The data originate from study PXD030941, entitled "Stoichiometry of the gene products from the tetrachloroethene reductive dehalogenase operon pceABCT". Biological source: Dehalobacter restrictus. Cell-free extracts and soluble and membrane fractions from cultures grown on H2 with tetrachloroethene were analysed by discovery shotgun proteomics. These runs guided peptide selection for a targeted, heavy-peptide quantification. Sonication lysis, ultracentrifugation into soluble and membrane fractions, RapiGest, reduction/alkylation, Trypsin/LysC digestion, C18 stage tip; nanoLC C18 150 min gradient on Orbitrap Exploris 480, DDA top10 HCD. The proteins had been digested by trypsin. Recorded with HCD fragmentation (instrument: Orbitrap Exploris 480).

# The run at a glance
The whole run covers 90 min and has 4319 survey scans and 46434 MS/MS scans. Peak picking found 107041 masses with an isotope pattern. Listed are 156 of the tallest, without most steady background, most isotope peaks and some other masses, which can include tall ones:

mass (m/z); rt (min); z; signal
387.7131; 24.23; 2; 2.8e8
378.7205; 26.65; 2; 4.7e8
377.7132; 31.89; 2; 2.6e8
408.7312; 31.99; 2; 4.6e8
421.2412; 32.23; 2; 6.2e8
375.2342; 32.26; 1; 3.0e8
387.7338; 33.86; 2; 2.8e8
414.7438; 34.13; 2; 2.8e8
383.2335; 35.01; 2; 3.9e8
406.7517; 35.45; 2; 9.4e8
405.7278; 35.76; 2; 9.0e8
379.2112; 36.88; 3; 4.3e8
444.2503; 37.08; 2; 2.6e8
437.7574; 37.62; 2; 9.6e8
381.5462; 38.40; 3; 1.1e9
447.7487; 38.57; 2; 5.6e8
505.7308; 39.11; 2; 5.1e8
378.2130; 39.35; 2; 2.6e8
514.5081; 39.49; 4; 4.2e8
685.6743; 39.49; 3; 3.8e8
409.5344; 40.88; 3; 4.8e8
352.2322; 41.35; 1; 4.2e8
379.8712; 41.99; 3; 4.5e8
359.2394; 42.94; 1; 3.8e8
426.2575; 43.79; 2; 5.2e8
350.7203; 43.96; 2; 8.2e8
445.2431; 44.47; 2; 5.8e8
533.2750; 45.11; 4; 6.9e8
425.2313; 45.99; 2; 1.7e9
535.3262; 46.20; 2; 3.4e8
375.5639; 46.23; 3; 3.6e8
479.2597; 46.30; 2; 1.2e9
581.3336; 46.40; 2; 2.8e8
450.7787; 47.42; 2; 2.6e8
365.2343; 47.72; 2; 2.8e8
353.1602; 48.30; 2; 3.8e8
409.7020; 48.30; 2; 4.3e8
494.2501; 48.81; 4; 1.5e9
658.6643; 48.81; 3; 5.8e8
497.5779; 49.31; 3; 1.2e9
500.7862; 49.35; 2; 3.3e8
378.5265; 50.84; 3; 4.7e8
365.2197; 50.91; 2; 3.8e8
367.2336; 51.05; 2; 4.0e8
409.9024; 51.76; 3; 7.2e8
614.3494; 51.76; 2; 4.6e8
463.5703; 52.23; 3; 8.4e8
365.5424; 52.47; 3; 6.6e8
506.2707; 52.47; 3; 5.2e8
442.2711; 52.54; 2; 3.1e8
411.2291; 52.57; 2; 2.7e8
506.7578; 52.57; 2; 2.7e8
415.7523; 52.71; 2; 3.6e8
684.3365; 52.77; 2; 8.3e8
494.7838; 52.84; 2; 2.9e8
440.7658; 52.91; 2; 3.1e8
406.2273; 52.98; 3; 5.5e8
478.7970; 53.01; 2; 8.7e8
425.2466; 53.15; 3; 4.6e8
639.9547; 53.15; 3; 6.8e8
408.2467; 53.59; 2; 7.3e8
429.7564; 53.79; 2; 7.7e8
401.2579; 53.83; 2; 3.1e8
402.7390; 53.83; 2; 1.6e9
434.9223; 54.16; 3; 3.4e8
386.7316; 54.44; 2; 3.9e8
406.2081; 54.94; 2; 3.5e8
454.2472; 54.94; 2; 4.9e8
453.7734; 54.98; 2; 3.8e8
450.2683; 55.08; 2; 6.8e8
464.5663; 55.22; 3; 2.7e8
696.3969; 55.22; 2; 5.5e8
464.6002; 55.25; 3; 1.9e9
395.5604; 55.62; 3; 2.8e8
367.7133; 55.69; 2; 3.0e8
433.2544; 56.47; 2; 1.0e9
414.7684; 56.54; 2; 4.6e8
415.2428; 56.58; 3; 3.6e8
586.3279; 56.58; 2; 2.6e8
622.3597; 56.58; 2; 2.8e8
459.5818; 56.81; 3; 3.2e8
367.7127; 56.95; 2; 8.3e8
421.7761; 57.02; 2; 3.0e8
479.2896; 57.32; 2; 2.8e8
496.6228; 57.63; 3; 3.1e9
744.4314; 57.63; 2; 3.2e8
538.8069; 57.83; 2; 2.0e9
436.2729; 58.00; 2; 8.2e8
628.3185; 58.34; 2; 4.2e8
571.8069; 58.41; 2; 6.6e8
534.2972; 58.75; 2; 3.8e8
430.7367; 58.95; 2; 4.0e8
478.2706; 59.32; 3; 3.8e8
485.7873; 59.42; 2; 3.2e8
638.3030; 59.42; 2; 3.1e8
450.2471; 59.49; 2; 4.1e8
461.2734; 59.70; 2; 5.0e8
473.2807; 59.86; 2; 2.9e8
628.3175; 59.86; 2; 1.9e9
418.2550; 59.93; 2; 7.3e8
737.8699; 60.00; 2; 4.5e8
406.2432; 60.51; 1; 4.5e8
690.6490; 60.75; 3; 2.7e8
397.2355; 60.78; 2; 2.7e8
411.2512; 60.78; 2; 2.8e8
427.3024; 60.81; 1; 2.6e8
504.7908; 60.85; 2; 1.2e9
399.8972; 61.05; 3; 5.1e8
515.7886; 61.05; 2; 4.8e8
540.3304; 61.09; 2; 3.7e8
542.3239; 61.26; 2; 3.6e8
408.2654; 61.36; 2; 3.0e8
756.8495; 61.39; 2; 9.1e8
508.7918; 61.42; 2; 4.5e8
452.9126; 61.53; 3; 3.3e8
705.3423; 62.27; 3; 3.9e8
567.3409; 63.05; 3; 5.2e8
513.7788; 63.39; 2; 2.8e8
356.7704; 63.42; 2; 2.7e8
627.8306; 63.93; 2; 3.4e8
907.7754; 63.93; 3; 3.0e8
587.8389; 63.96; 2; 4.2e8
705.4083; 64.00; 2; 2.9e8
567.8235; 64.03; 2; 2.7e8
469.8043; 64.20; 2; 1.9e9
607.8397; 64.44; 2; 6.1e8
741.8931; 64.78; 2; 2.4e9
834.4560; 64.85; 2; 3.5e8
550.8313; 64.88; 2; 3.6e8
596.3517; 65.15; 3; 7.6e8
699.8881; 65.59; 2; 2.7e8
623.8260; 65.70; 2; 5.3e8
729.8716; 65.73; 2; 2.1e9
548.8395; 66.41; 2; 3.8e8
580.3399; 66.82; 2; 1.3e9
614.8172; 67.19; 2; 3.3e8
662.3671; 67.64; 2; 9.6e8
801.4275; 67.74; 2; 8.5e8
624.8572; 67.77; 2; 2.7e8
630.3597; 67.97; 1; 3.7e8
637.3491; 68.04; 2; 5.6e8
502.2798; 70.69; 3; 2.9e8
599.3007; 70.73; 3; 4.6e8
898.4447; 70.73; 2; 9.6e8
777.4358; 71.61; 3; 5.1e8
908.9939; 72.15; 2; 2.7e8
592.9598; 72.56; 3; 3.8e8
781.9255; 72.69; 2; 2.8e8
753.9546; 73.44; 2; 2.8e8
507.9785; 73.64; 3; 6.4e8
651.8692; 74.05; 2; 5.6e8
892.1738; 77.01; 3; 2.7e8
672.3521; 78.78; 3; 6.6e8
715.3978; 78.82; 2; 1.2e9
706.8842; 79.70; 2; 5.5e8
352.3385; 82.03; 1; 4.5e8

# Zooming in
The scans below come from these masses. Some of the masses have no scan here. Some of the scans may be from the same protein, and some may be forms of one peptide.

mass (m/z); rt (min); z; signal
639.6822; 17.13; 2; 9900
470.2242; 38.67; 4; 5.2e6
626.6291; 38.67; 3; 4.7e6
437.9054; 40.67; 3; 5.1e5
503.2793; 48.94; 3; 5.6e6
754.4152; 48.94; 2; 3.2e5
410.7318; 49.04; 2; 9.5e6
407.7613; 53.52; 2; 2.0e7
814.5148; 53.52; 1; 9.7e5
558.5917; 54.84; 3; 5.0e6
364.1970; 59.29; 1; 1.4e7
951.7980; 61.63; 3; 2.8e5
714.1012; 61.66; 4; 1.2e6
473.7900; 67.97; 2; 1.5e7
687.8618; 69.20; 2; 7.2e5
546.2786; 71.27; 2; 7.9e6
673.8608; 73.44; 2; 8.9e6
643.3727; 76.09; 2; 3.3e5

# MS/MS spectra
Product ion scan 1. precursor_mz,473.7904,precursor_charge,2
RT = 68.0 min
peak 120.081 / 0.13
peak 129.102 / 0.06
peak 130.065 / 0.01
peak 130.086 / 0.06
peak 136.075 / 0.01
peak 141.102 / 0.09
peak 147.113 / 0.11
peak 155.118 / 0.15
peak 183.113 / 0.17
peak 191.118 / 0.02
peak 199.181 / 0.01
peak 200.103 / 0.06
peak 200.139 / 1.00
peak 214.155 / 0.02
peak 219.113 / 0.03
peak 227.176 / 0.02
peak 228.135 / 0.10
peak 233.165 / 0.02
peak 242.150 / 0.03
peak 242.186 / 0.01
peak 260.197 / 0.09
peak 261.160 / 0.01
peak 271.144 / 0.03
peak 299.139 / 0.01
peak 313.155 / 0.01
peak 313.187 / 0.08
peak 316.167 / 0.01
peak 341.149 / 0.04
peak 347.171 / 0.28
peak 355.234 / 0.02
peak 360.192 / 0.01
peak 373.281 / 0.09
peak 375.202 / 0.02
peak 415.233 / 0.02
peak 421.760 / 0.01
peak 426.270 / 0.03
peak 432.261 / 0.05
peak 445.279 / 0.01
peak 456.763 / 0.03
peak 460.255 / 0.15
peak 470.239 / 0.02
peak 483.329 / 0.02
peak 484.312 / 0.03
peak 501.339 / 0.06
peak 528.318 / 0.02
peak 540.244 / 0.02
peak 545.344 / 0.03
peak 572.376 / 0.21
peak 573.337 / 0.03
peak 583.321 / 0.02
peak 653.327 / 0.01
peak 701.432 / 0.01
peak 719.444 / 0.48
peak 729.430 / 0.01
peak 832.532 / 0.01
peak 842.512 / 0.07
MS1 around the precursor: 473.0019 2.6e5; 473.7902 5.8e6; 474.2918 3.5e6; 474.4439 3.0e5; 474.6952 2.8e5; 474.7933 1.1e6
Fragment matches:
imm(F)	120.081
y1-H2O	129.102
y1-NH3	130.086
y1	147.113
internal FA-CO	191.118
internal LL-CO	199.181
internal AQ	200.103
a2	200.139
internal QL-CO	214.155
internal FA	219.113
internal LL	227.176
b2	228.135
internal IF-CO	233.165
internal QL	242.150
y2-H2O	242.186
y2	260.197
internal IF	261.160
internal AQL	313.187
internal FAQ	347.171
internal QLL	355.234
y3	373.281
b3	375.202
internal AQLL	426.270
internal IFAQ	460.255
y4-H2O	483.329
y4-NH3	484.312
y4	501.339
y5	572.376
y6	719.444
y7	832.532
Interpretation: NIFAQLLK (0.99)
Source protein: NimC/NimA family protein (GQ588_07050, A0A857DJ74)

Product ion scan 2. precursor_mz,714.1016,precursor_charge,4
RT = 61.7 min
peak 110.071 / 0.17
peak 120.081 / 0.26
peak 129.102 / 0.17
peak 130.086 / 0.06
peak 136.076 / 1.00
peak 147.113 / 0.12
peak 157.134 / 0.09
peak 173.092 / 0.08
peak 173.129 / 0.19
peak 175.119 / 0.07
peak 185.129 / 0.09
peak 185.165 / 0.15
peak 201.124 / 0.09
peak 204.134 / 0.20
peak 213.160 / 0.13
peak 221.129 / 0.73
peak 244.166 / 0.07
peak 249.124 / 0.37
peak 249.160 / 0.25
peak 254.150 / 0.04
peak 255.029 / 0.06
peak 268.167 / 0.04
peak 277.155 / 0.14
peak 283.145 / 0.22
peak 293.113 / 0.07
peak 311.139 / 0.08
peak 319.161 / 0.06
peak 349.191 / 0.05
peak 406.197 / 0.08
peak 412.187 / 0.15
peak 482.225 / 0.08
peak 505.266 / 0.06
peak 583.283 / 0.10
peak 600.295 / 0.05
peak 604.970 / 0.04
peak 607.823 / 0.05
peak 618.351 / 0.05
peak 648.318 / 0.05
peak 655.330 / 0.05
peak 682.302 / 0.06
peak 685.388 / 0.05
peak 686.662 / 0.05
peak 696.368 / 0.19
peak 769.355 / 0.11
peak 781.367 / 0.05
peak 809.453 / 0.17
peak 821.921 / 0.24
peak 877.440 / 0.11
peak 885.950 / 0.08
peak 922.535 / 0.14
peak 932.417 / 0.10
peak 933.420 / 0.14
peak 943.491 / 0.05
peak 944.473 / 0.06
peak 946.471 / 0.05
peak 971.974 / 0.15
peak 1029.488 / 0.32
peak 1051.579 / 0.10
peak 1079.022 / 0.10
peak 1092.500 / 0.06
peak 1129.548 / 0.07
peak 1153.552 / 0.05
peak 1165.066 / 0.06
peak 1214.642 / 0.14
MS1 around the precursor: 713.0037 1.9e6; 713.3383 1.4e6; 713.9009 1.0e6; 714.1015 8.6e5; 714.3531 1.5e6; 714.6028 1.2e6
Fragment matches:
imm(H)	110.071
imm(F)	120.081
y1-H2O	129.102
y1-NH3	130.086
imm(Y)	136.076
y1	147.113
internal LA-CO	157.134
internal AT	173.092
internal TV-CO	173.129
internal LA	185.129
internal TV	201.124
y2	204.134
a2	221.129
b2	249.124
internal YL-CO	249.160
internal YL	277.155
internal FY-CO	283.145
internal EY	293.113
internal FY	311.139
y3	319.161
b3	412.187
y4	482.225
y18 3+	648.318
y12 2+	655.330
y6	682.302
y19 3+	686.662
y7	781.367
y15 2+	821.921
y16-NH3 2+	877.440
y16 2+	885.950
y18 2+	971.974
y19 2+	1029.488
y20 2+	1079.022
y21 2+	1129.548
y11	1153.552
y22 2+	1165.066
Interpretation: TFYLATVDGDQPHVRPFGAVAEYDGK (0.99)
Source protein: NimC/NimA family protein (GQ588_07050, A0A857DJ74)

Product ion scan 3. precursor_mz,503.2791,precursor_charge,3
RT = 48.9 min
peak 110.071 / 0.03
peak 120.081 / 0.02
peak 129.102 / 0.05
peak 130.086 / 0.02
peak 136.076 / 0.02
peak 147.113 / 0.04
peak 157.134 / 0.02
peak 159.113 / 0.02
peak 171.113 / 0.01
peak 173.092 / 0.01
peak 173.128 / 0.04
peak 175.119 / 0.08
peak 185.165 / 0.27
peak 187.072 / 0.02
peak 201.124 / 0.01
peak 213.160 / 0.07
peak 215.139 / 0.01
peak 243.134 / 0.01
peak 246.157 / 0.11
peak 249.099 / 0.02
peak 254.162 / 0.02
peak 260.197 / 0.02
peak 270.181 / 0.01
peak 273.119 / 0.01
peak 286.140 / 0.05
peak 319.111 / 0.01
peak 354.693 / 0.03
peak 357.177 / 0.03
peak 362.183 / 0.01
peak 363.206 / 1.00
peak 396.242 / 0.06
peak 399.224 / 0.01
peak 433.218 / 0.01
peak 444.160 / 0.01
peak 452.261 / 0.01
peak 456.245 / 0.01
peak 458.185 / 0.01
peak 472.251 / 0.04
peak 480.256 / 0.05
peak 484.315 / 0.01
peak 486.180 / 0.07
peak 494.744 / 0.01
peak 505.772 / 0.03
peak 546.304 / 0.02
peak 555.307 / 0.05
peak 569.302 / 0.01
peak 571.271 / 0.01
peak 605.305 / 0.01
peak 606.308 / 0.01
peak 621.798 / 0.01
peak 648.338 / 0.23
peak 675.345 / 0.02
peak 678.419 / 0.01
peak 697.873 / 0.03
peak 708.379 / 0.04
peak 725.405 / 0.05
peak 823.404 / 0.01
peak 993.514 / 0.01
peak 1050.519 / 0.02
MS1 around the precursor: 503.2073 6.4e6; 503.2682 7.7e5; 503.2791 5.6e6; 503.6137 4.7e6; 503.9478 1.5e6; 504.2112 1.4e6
Fragment matches:
internal VA	171.113
y1	175.119
a2	185.165
internal GE	187.072
b2	213.160
y2	246.157
internal PR	254.162
b3	270.181
internal VGE	286.140
y6-NH3 2+	354.693
internal GEVA	357.177
y6 2+	363.206
b4	399.224
y4	472.251
internal PRPE	480.256
y9 2+	505.772
y10-H2O 2+	546.304
y10 2+	555.307
y12 2+	648.338
y13 2+	697.873
y6-NH3	708.379
y6	725.405
y7-NH3	823.404
y9-NH3	993.514
Interpretation: LVGEVAVDPRPEAR (0.99)
Source protein: NimC/NimA family protein (GQ588_07050, A0A857DJ74)

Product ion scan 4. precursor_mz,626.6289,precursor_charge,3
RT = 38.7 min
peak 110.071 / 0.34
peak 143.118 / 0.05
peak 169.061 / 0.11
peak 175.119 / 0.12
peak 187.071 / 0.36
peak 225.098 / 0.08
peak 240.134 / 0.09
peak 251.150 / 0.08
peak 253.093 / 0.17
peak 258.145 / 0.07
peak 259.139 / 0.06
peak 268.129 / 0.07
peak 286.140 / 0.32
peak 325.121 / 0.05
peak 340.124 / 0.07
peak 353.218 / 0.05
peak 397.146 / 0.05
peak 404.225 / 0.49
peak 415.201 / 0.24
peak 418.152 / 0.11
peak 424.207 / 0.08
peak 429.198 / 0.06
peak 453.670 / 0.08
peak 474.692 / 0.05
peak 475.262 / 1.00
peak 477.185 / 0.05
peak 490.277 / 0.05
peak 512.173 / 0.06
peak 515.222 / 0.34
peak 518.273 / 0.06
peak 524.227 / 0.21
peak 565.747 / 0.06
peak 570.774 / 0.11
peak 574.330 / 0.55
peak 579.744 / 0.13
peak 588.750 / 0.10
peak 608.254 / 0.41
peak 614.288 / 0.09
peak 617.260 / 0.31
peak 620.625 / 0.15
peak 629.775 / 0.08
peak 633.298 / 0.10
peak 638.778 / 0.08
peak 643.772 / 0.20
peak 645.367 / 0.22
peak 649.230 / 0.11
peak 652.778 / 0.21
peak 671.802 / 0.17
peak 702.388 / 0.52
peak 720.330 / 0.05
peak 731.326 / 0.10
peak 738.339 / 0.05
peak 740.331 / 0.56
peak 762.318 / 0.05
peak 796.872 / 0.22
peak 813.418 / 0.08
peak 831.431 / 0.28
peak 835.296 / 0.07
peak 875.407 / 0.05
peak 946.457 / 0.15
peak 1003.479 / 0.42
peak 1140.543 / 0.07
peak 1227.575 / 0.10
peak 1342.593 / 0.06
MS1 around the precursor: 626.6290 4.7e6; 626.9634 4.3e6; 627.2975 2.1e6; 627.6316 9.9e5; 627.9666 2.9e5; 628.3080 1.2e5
Fragment matches:
imm(H)	110.071
b2-H2O	169.061
y1	175.119
b2	187.071
internal SH	225.098
internal IH	251.150
internal HD	253.093
a3	258.145
y2-NH3	259.139
b3-H2O	268.129
b3	286.140
internal HDS	340.124
internal DSHG	397.146
y4	404.225
b8-H2O 2+	429.198
y5	475.262
internal HDSH	477.185
b10-H2O 2+	515.222
b5-H2O	518.273
b10 2+	524.227
y12 2+	570.774
y6	574.330
b11-H2O 2+	579.744
b11 2+	588.750
b12-H2O 2+	608.254
y13 2+	614.288
b12 2+	617.260
p-H2O 3+	620.625
b6-H2O	633.298
b13-H2O 2+	643.772
y7	645.367
b13 2+	652.778
y14 2+	671.802
y8	702.388
b7-H2O	720.330
y15-H2O 2+	731.326
b7	738.339
y15 2+	740.331
y16 2+	796.872
y9-H2O	813.418
y9	831.431
b8	875.407
y10	946.457
y11	1003.479
y12	1140.543
y13	1227.575
y14	1342.593
Interpretation: EGVIHDSHGDEGAVAGATR (0.99)
Source protein: Hut operon positive regulatory protein (GQ588_09590, A0A857DL60)

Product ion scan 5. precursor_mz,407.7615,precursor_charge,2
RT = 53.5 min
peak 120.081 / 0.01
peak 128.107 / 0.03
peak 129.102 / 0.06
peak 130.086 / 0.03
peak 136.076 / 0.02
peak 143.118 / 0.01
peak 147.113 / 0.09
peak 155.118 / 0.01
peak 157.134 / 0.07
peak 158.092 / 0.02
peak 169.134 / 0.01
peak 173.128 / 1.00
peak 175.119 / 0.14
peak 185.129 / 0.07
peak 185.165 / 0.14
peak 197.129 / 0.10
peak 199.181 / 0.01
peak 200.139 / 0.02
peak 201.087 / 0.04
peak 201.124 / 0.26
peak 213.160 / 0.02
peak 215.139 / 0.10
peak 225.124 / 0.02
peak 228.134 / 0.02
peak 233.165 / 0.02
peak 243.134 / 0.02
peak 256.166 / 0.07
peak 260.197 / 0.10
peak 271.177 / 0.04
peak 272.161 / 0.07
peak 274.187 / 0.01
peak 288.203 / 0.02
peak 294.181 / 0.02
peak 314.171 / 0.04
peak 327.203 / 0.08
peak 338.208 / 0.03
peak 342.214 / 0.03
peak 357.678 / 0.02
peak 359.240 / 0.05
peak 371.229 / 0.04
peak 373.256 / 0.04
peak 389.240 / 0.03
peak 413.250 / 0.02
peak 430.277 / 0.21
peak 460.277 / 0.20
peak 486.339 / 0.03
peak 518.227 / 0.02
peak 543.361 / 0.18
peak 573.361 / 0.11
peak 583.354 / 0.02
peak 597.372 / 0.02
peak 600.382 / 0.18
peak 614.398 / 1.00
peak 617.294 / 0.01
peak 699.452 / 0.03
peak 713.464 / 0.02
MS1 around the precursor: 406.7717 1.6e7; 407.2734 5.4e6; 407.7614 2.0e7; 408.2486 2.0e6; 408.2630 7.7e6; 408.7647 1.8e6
Fragment matches:
internal AL-CO	157.134
y1-NH3	158.092
a2	173.128
y1	175.119
internal AL	185.129
b2	201.124
internal ALA	256.166
y2-NH3	271.177
b3	272.161
y2	288.203
internal ALAA	327.203
y3-NH3	342.214
y3	359.240
y4-NH3	413.250
y4	430.277
y5	543.361
y6-NH3	597.372
y6	614.398
y7	713.464
Interpretation: TVALAALR (0.99)
Source protein: Hut operon positive regulatory protein (GQ588_09590, A0A857DL60)

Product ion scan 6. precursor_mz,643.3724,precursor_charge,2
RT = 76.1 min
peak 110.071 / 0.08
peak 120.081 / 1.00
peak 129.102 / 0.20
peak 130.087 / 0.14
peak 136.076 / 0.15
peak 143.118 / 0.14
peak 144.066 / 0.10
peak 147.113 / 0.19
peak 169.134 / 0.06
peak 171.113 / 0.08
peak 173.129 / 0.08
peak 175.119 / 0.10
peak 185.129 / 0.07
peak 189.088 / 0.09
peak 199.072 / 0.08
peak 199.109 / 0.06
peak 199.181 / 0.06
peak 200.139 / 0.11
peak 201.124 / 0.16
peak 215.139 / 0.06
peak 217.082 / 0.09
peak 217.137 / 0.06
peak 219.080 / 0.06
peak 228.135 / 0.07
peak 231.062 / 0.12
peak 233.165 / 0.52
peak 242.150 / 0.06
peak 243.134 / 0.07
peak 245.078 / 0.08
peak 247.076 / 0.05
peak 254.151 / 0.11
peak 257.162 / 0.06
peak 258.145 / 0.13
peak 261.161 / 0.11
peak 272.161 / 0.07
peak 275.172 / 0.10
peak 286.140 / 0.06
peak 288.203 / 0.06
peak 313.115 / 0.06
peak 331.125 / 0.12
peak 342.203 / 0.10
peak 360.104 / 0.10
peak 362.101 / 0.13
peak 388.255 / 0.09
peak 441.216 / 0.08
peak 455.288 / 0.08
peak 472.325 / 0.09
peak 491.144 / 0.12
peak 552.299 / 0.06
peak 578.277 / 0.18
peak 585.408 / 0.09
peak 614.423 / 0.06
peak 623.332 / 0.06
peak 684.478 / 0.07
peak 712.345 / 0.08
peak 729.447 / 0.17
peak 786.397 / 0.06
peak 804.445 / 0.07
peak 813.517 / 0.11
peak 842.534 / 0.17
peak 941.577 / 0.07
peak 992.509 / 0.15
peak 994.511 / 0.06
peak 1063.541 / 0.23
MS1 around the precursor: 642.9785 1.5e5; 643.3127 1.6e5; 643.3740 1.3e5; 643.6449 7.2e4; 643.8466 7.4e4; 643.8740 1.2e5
Fragment matches:
y1-H2O	129.102
y1-NH3	130.087
y1	147.113
a2	189.088
b2-H2O	199.072
b2	217.082
y2-H2O	257.162
y2-NH3	258.145
y2	275.172
b3-H2O	313.115
b3	331.125
y3	388.255
y5	614.423
y6	729.447
y7	842.534
Interpretation: DTNLLDLLIQK (0.99)
Source protein: IS1182 family transposase (GQ588_08120, A0A857DJ14)
Further peaks fit a co-eluting peptide: FIMDDEIAGMLLHYMK, 3+, precursor 642.98. Ions: b2 261.161, y3 441.216, y4 578.277, y6 804.445, y8 992.509, y9 1063.541

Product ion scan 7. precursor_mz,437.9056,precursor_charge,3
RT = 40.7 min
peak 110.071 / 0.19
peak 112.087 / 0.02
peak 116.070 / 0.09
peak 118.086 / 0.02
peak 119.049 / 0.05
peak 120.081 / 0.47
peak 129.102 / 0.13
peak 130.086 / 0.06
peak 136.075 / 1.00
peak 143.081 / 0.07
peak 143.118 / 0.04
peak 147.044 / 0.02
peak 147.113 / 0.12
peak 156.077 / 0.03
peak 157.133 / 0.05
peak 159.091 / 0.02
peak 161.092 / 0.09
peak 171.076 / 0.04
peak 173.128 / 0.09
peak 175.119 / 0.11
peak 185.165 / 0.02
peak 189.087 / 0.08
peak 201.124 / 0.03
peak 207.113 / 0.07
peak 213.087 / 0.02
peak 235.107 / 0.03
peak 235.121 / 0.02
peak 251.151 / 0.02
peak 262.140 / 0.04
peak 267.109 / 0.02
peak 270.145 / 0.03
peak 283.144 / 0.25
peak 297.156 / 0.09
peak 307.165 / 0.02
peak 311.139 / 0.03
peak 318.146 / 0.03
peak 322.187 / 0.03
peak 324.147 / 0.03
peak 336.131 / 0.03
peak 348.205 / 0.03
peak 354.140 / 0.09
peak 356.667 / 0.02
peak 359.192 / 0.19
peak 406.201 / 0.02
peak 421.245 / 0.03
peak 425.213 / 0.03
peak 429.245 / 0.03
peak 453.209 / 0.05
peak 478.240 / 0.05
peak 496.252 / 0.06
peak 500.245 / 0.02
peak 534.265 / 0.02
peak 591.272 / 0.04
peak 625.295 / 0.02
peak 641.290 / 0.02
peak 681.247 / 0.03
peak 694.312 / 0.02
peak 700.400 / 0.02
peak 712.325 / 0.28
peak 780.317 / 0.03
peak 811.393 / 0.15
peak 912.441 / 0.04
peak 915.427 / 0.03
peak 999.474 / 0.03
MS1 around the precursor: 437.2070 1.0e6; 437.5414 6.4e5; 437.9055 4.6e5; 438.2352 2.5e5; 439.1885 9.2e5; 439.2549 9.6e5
Fragment matches:
imm(H)	110.071
imm(R-NH3)	112.087
a2	157.133
y1	175.119
b7	700.400
y8	915.427
Interpretation: AIIVDSTHTQAR (0.55)
Source protein: IS1182 family transposase (GQ588_08120, A0A857DJ14), if the peptide is right
Further peaks fit a co-eluting peptide: YFSTVSEHPDK, 3+, precursor 437.21. Ions: y1 147.113, y2 262.140, b2 311.139, y3 359.192, y4 496.252, y5 625.295, y6 712.325, y7 811.393, y8 912.441, y9 999.474

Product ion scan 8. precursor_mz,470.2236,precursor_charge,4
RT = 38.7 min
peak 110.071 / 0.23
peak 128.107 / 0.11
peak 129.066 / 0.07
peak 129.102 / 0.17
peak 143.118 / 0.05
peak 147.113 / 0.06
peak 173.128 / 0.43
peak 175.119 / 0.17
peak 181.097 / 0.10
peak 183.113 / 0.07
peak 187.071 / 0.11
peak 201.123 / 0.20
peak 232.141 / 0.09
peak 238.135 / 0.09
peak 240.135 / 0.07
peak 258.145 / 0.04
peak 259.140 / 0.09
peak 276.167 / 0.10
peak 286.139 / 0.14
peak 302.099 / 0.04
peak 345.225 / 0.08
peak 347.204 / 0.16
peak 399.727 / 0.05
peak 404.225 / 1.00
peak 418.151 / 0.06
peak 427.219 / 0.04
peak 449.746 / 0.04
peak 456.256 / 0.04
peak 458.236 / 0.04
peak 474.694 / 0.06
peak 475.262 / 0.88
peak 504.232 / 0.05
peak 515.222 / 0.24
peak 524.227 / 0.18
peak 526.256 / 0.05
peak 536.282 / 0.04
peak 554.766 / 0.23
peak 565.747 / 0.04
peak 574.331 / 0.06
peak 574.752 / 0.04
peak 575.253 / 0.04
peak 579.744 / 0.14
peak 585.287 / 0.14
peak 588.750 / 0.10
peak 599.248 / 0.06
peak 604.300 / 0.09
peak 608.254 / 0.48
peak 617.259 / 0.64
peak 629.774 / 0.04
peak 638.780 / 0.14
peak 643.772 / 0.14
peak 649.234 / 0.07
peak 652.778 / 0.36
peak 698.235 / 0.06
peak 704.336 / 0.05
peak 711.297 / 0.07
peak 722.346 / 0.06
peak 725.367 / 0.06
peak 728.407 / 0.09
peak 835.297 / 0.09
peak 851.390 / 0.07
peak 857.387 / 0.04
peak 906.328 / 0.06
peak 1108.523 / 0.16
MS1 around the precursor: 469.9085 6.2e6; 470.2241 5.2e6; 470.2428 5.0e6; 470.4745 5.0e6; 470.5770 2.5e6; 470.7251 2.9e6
The same neutral mass as scan 4, at another charge and at about the same time. The peaks in common include that scan's b10 2+, b11 2+, b12 2+, b13 2+, y1, y4, y5 and y6.
Fragment matches:
imm(H)	110.071
internal GA	129.066
y1	175.119
b2	187.071
y5 2+	238.135
a3	258.145
y2-NH3	259.140
y2	276.167
b3	286.139
internal GDE	302.099
y3	347.204
y4	404.225
y5-NH3	458.236
y5	475.262
b10-H2O 2+	515.222
b10 2+	524.227
b5	536.282
y6	574.331
b11-H2O 2+	579.744
b11 2+	588.750
b12-H2O 2+	608.254
b12 2+	617.259
b13-H2O 2+	643.772
b13 2+	652.778
b8-H2O	857.387
Interpretation: EGVIHDSHGDEGAVAGATR (0.99)
Source protein: Hut operon positive regulatory protein (GQ588_09590, A0A857DL60)

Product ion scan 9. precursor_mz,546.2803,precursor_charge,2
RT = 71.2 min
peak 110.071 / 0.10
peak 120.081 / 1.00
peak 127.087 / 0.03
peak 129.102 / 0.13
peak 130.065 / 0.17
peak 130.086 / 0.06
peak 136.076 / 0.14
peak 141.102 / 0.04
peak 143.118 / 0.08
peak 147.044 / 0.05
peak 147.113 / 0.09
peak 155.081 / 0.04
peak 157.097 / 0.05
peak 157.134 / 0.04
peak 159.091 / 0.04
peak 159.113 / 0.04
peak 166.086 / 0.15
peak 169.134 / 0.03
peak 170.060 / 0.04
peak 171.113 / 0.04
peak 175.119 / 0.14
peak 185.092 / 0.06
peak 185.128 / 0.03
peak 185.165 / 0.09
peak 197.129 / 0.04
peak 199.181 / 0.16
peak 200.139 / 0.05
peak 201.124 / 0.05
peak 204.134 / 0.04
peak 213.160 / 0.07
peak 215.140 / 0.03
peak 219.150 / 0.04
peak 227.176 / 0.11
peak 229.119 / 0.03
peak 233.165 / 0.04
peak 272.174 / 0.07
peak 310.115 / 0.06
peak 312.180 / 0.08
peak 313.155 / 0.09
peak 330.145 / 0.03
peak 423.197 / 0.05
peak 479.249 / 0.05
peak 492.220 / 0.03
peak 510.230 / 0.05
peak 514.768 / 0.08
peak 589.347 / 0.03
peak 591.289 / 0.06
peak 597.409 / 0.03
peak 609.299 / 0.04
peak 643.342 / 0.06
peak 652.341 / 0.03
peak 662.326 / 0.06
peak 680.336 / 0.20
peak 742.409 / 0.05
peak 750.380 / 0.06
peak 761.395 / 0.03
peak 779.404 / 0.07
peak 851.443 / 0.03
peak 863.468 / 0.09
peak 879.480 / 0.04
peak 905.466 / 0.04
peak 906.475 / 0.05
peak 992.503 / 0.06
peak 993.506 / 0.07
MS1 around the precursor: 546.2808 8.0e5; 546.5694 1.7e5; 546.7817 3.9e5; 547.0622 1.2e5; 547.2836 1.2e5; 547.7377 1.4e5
Fragment matches:
imm(H)	110.071
imm(F)	120.081
y1	166.086
b3	310.115
y2	313.155
b4	423.197
b5-H2O	492.220
b5	510.230
b6-H2O	591.289
b6	609.299
a7	652.341
b7-H2O	662.326
b7	680.336
b8-H2O	761.395
b8	779.404
Interpretation: GDHLSVAVFF (0.99)
Source protein: Hut operon positive regulatory protein (GQ588_09590, A0A857DL60)

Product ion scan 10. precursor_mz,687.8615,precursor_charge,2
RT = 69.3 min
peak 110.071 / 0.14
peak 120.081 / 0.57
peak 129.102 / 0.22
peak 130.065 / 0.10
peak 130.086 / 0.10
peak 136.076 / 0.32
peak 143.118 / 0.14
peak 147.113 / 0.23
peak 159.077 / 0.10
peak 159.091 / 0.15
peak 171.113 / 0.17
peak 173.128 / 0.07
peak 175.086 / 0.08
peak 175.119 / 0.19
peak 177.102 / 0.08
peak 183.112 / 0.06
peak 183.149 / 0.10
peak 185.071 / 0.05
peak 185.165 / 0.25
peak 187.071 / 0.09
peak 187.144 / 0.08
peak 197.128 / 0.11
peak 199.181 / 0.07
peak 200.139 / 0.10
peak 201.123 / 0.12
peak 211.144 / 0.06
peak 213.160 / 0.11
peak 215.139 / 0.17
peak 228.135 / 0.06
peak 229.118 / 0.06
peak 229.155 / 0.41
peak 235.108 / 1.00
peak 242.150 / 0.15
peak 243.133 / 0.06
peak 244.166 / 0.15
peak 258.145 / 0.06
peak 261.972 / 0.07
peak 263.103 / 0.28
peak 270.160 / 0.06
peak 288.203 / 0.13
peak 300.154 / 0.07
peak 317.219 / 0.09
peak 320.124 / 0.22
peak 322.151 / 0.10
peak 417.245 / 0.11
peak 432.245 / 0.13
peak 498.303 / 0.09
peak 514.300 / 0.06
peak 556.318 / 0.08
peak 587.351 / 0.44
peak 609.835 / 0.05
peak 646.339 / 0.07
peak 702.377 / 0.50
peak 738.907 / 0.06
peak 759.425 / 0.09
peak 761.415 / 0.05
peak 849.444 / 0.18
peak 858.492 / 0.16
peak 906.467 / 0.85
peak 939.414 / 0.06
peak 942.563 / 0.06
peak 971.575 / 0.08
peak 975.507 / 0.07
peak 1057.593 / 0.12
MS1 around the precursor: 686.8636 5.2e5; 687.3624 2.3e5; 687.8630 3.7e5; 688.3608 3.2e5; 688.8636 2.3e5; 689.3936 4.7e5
Fragment matches: none made
Interpretation: no reliable match

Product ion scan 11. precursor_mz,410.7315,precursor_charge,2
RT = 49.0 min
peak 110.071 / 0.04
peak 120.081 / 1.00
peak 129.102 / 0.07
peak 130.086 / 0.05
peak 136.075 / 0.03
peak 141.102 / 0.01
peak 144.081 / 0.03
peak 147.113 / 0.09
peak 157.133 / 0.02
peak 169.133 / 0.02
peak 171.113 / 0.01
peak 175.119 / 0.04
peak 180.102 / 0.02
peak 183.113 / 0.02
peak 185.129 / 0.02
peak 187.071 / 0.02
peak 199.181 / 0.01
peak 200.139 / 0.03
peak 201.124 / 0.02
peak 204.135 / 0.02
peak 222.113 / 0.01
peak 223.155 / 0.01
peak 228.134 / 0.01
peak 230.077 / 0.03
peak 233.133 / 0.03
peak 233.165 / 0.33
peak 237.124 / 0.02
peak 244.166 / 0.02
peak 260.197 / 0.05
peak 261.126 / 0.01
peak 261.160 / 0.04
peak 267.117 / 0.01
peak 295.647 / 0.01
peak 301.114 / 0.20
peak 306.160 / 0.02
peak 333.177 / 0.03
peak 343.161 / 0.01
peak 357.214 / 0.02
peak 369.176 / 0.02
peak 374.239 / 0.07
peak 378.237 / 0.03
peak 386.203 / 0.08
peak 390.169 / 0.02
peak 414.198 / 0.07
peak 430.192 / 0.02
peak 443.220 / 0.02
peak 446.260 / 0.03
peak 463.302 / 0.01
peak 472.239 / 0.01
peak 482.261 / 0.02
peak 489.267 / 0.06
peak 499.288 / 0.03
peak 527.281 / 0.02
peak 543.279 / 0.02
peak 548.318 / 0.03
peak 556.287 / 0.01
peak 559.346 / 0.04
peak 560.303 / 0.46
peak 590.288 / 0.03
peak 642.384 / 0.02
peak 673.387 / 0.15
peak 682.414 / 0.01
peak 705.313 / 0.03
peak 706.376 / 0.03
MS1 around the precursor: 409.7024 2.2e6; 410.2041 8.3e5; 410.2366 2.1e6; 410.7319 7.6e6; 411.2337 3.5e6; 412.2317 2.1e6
Fragment matches:
imm(F)	120.081
y1-H2O	129.102
y1-NH3	130.086
y1	147.113
internal LA-CO	157.133
internal LA	185.129
internal AD	187.071
internal NI-CO	200.139
internal NI	228.134
internal DN	230.077
a2	233.165
y2	260.197
b2	261.160
internal ADN	301.114
internal DNI	343.161
y3-NH3	357.214
y3	374.239
internal LADN	414.198
y4-NH3	472.239
y4	489.267
y5-NH3	543.279
y5	560.303
y6	673.387
Interpretation: FLADNIK (0.98)
Source protein: Hut operon positive regulatory protein (GQ588_09590, A0A857DL60)

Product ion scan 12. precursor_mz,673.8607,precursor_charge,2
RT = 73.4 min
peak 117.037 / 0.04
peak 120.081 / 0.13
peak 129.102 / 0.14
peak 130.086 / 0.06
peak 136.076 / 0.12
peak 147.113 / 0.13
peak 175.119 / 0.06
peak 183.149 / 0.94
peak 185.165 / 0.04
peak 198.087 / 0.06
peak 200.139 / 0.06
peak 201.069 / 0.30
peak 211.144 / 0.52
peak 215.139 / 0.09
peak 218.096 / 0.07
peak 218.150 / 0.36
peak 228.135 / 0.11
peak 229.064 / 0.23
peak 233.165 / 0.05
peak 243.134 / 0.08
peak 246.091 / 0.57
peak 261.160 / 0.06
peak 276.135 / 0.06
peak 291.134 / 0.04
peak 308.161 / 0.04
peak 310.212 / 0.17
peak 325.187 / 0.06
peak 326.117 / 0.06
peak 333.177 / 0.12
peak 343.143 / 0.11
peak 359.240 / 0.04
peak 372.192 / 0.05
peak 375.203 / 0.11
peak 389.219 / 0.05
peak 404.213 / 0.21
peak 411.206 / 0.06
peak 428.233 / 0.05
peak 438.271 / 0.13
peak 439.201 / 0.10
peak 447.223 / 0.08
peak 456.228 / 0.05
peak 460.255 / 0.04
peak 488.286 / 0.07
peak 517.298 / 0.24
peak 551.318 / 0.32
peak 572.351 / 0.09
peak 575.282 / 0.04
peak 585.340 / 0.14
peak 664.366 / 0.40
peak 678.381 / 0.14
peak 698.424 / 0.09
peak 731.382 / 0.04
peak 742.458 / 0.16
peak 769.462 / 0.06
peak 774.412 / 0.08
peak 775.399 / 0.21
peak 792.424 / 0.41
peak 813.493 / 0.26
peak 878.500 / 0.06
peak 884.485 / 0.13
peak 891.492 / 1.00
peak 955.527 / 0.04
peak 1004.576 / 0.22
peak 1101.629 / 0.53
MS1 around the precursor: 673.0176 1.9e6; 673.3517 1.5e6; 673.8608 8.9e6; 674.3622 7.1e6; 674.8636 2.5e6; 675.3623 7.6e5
Fragment matches:
imm(F)	120.081
y1-H2O	129.102
y1-NH3	130.086
y1	147.113
internal PI-CO	183.149
y2-H2O	200.139
internal PI	211.144
a2	218.096
y2	218.150
internal VQ	228.135
b2-NH3	229.064
internal FL-CO	233.165
b2	246.091
internal FL	261.160
internal QF	276.135
internal PIV	310.212
internal NPI	325.187
b3-NH3	326.117
y3	333.177
b3	343.143
internal VQF	375.203
internal QFL	389.219
y4	404.213
a4	428.233
internal PIVQ	438.271
b4-NH3	439.201
internal FLAD	447.223
b4	456.228
internal QFLA	460.255
internal IVQF	488.286
y5	517.298
y10 2+	551.318
internal PIVQF	585.340
y6	664.366
internal PIVQFL	698.424
y7-H2O	774.412
y7-NH3	775.399
y7	792.424
y8	891.492
y9	1004.576
y10	1101.629
Interpretation: MNPIVQFLADAK (0.99)
Source protein: NimC/NimA family protein (GQ588_07050, A0A857DJ74)

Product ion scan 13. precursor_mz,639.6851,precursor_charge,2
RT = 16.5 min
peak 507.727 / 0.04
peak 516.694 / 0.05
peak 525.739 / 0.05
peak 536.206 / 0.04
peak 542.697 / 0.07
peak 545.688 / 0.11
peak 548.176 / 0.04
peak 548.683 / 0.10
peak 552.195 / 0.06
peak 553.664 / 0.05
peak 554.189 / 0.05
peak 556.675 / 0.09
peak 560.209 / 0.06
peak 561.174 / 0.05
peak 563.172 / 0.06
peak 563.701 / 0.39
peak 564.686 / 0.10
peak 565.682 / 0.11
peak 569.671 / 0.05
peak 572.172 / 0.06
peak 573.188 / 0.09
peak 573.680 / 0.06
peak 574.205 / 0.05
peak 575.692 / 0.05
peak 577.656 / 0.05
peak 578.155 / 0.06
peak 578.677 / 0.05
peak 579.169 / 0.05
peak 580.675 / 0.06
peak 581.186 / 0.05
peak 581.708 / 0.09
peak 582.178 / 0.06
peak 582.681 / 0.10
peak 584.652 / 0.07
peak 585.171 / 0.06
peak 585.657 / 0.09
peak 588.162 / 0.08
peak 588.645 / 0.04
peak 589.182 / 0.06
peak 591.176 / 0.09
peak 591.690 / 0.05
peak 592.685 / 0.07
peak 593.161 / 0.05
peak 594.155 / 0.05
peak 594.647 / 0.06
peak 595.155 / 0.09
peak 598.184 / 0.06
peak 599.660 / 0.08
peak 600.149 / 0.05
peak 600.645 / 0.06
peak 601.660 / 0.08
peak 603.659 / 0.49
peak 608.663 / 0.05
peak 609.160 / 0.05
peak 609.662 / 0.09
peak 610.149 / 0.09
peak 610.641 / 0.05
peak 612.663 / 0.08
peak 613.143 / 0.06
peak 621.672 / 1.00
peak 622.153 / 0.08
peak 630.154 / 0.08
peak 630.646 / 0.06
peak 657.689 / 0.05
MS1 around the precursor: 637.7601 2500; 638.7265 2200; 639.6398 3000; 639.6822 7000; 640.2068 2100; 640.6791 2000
Fragment matches: none made
Interpretation: unidentified

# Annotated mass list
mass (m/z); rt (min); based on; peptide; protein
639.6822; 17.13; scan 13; unassigned; -
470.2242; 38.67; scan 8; EGVIHDSHGDEGAVAGATR; Hut operon positive regulatory protein (A0A857DL60)
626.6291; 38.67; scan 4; EGVIHDSHGDEGAVAGATR; Hut operon positive regulatory protein (A0A857DL60)
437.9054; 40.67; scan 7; AIIVDSTHTQAR (uncertain); IS1182 family transposase (A0A857DJ14), if the peptide is right
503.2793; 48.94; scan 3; LVGEVAVDPRPEAR; NimC/NimA family protein (A0A857DJ74)
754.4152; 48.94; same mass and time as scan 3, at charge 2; LVGEVAVDPRPEAR; NimC/NimA family protein (A0A857DJ74)
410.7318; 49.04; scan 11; FLADNIK; Hut operon positive regulatory protein (A0A857DL60)
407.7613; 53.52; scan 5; TVALAALR; Hut operon positive regulatory protein (A0A857DL60)
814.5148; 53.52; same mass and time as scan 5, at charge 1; TVALAALR; Hut operon positive regulatory protein (A0A857DL60)
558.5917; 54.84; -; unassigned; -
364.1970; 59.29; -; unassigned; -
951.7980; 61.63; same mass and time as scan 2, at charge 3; TFYLATVDGDQPHVRPFGAVAEYDGK; NimC/NimA family protein (A0A857DJ74)
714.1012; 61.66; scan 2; TFYLATVDGDQPHVRPFGAVAEYDGK; NimC/NimA family protein (A0A857DJ74)
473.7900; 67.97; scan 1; NIFAQLLK; NimC/NimA family protein (A0A857DJ74)
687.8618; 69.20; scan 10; unassigned; -
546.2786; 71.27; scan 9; GDHLSVAVFF; Hut operon positive regulatory protein (A0A857DL60)
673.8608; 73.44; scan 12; MNPIVQFLADAK; NimC/NimA family protein (A0A857DJ74)
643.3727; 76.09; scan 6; DTNLLDLLIQK; IS1182 family transposase (A0A857DJ14)

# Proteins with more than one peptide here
- Scans 1, 2, 3 and 12: 4 peptides of NimC/NimA family protein (GQ588_07050, A0A857DJ74). These scans cover residues 1-38, 48-55 and 72-85 of its 130 residues.
- Scans 4, 5, 8, 9 and 11: 4 peptides of Hut operon positive regulatory protein (GQ588_09590, A0A857DL60). These scans cover residues 7-14, 31-37, 65-83 and 108-117 of its 139 residues.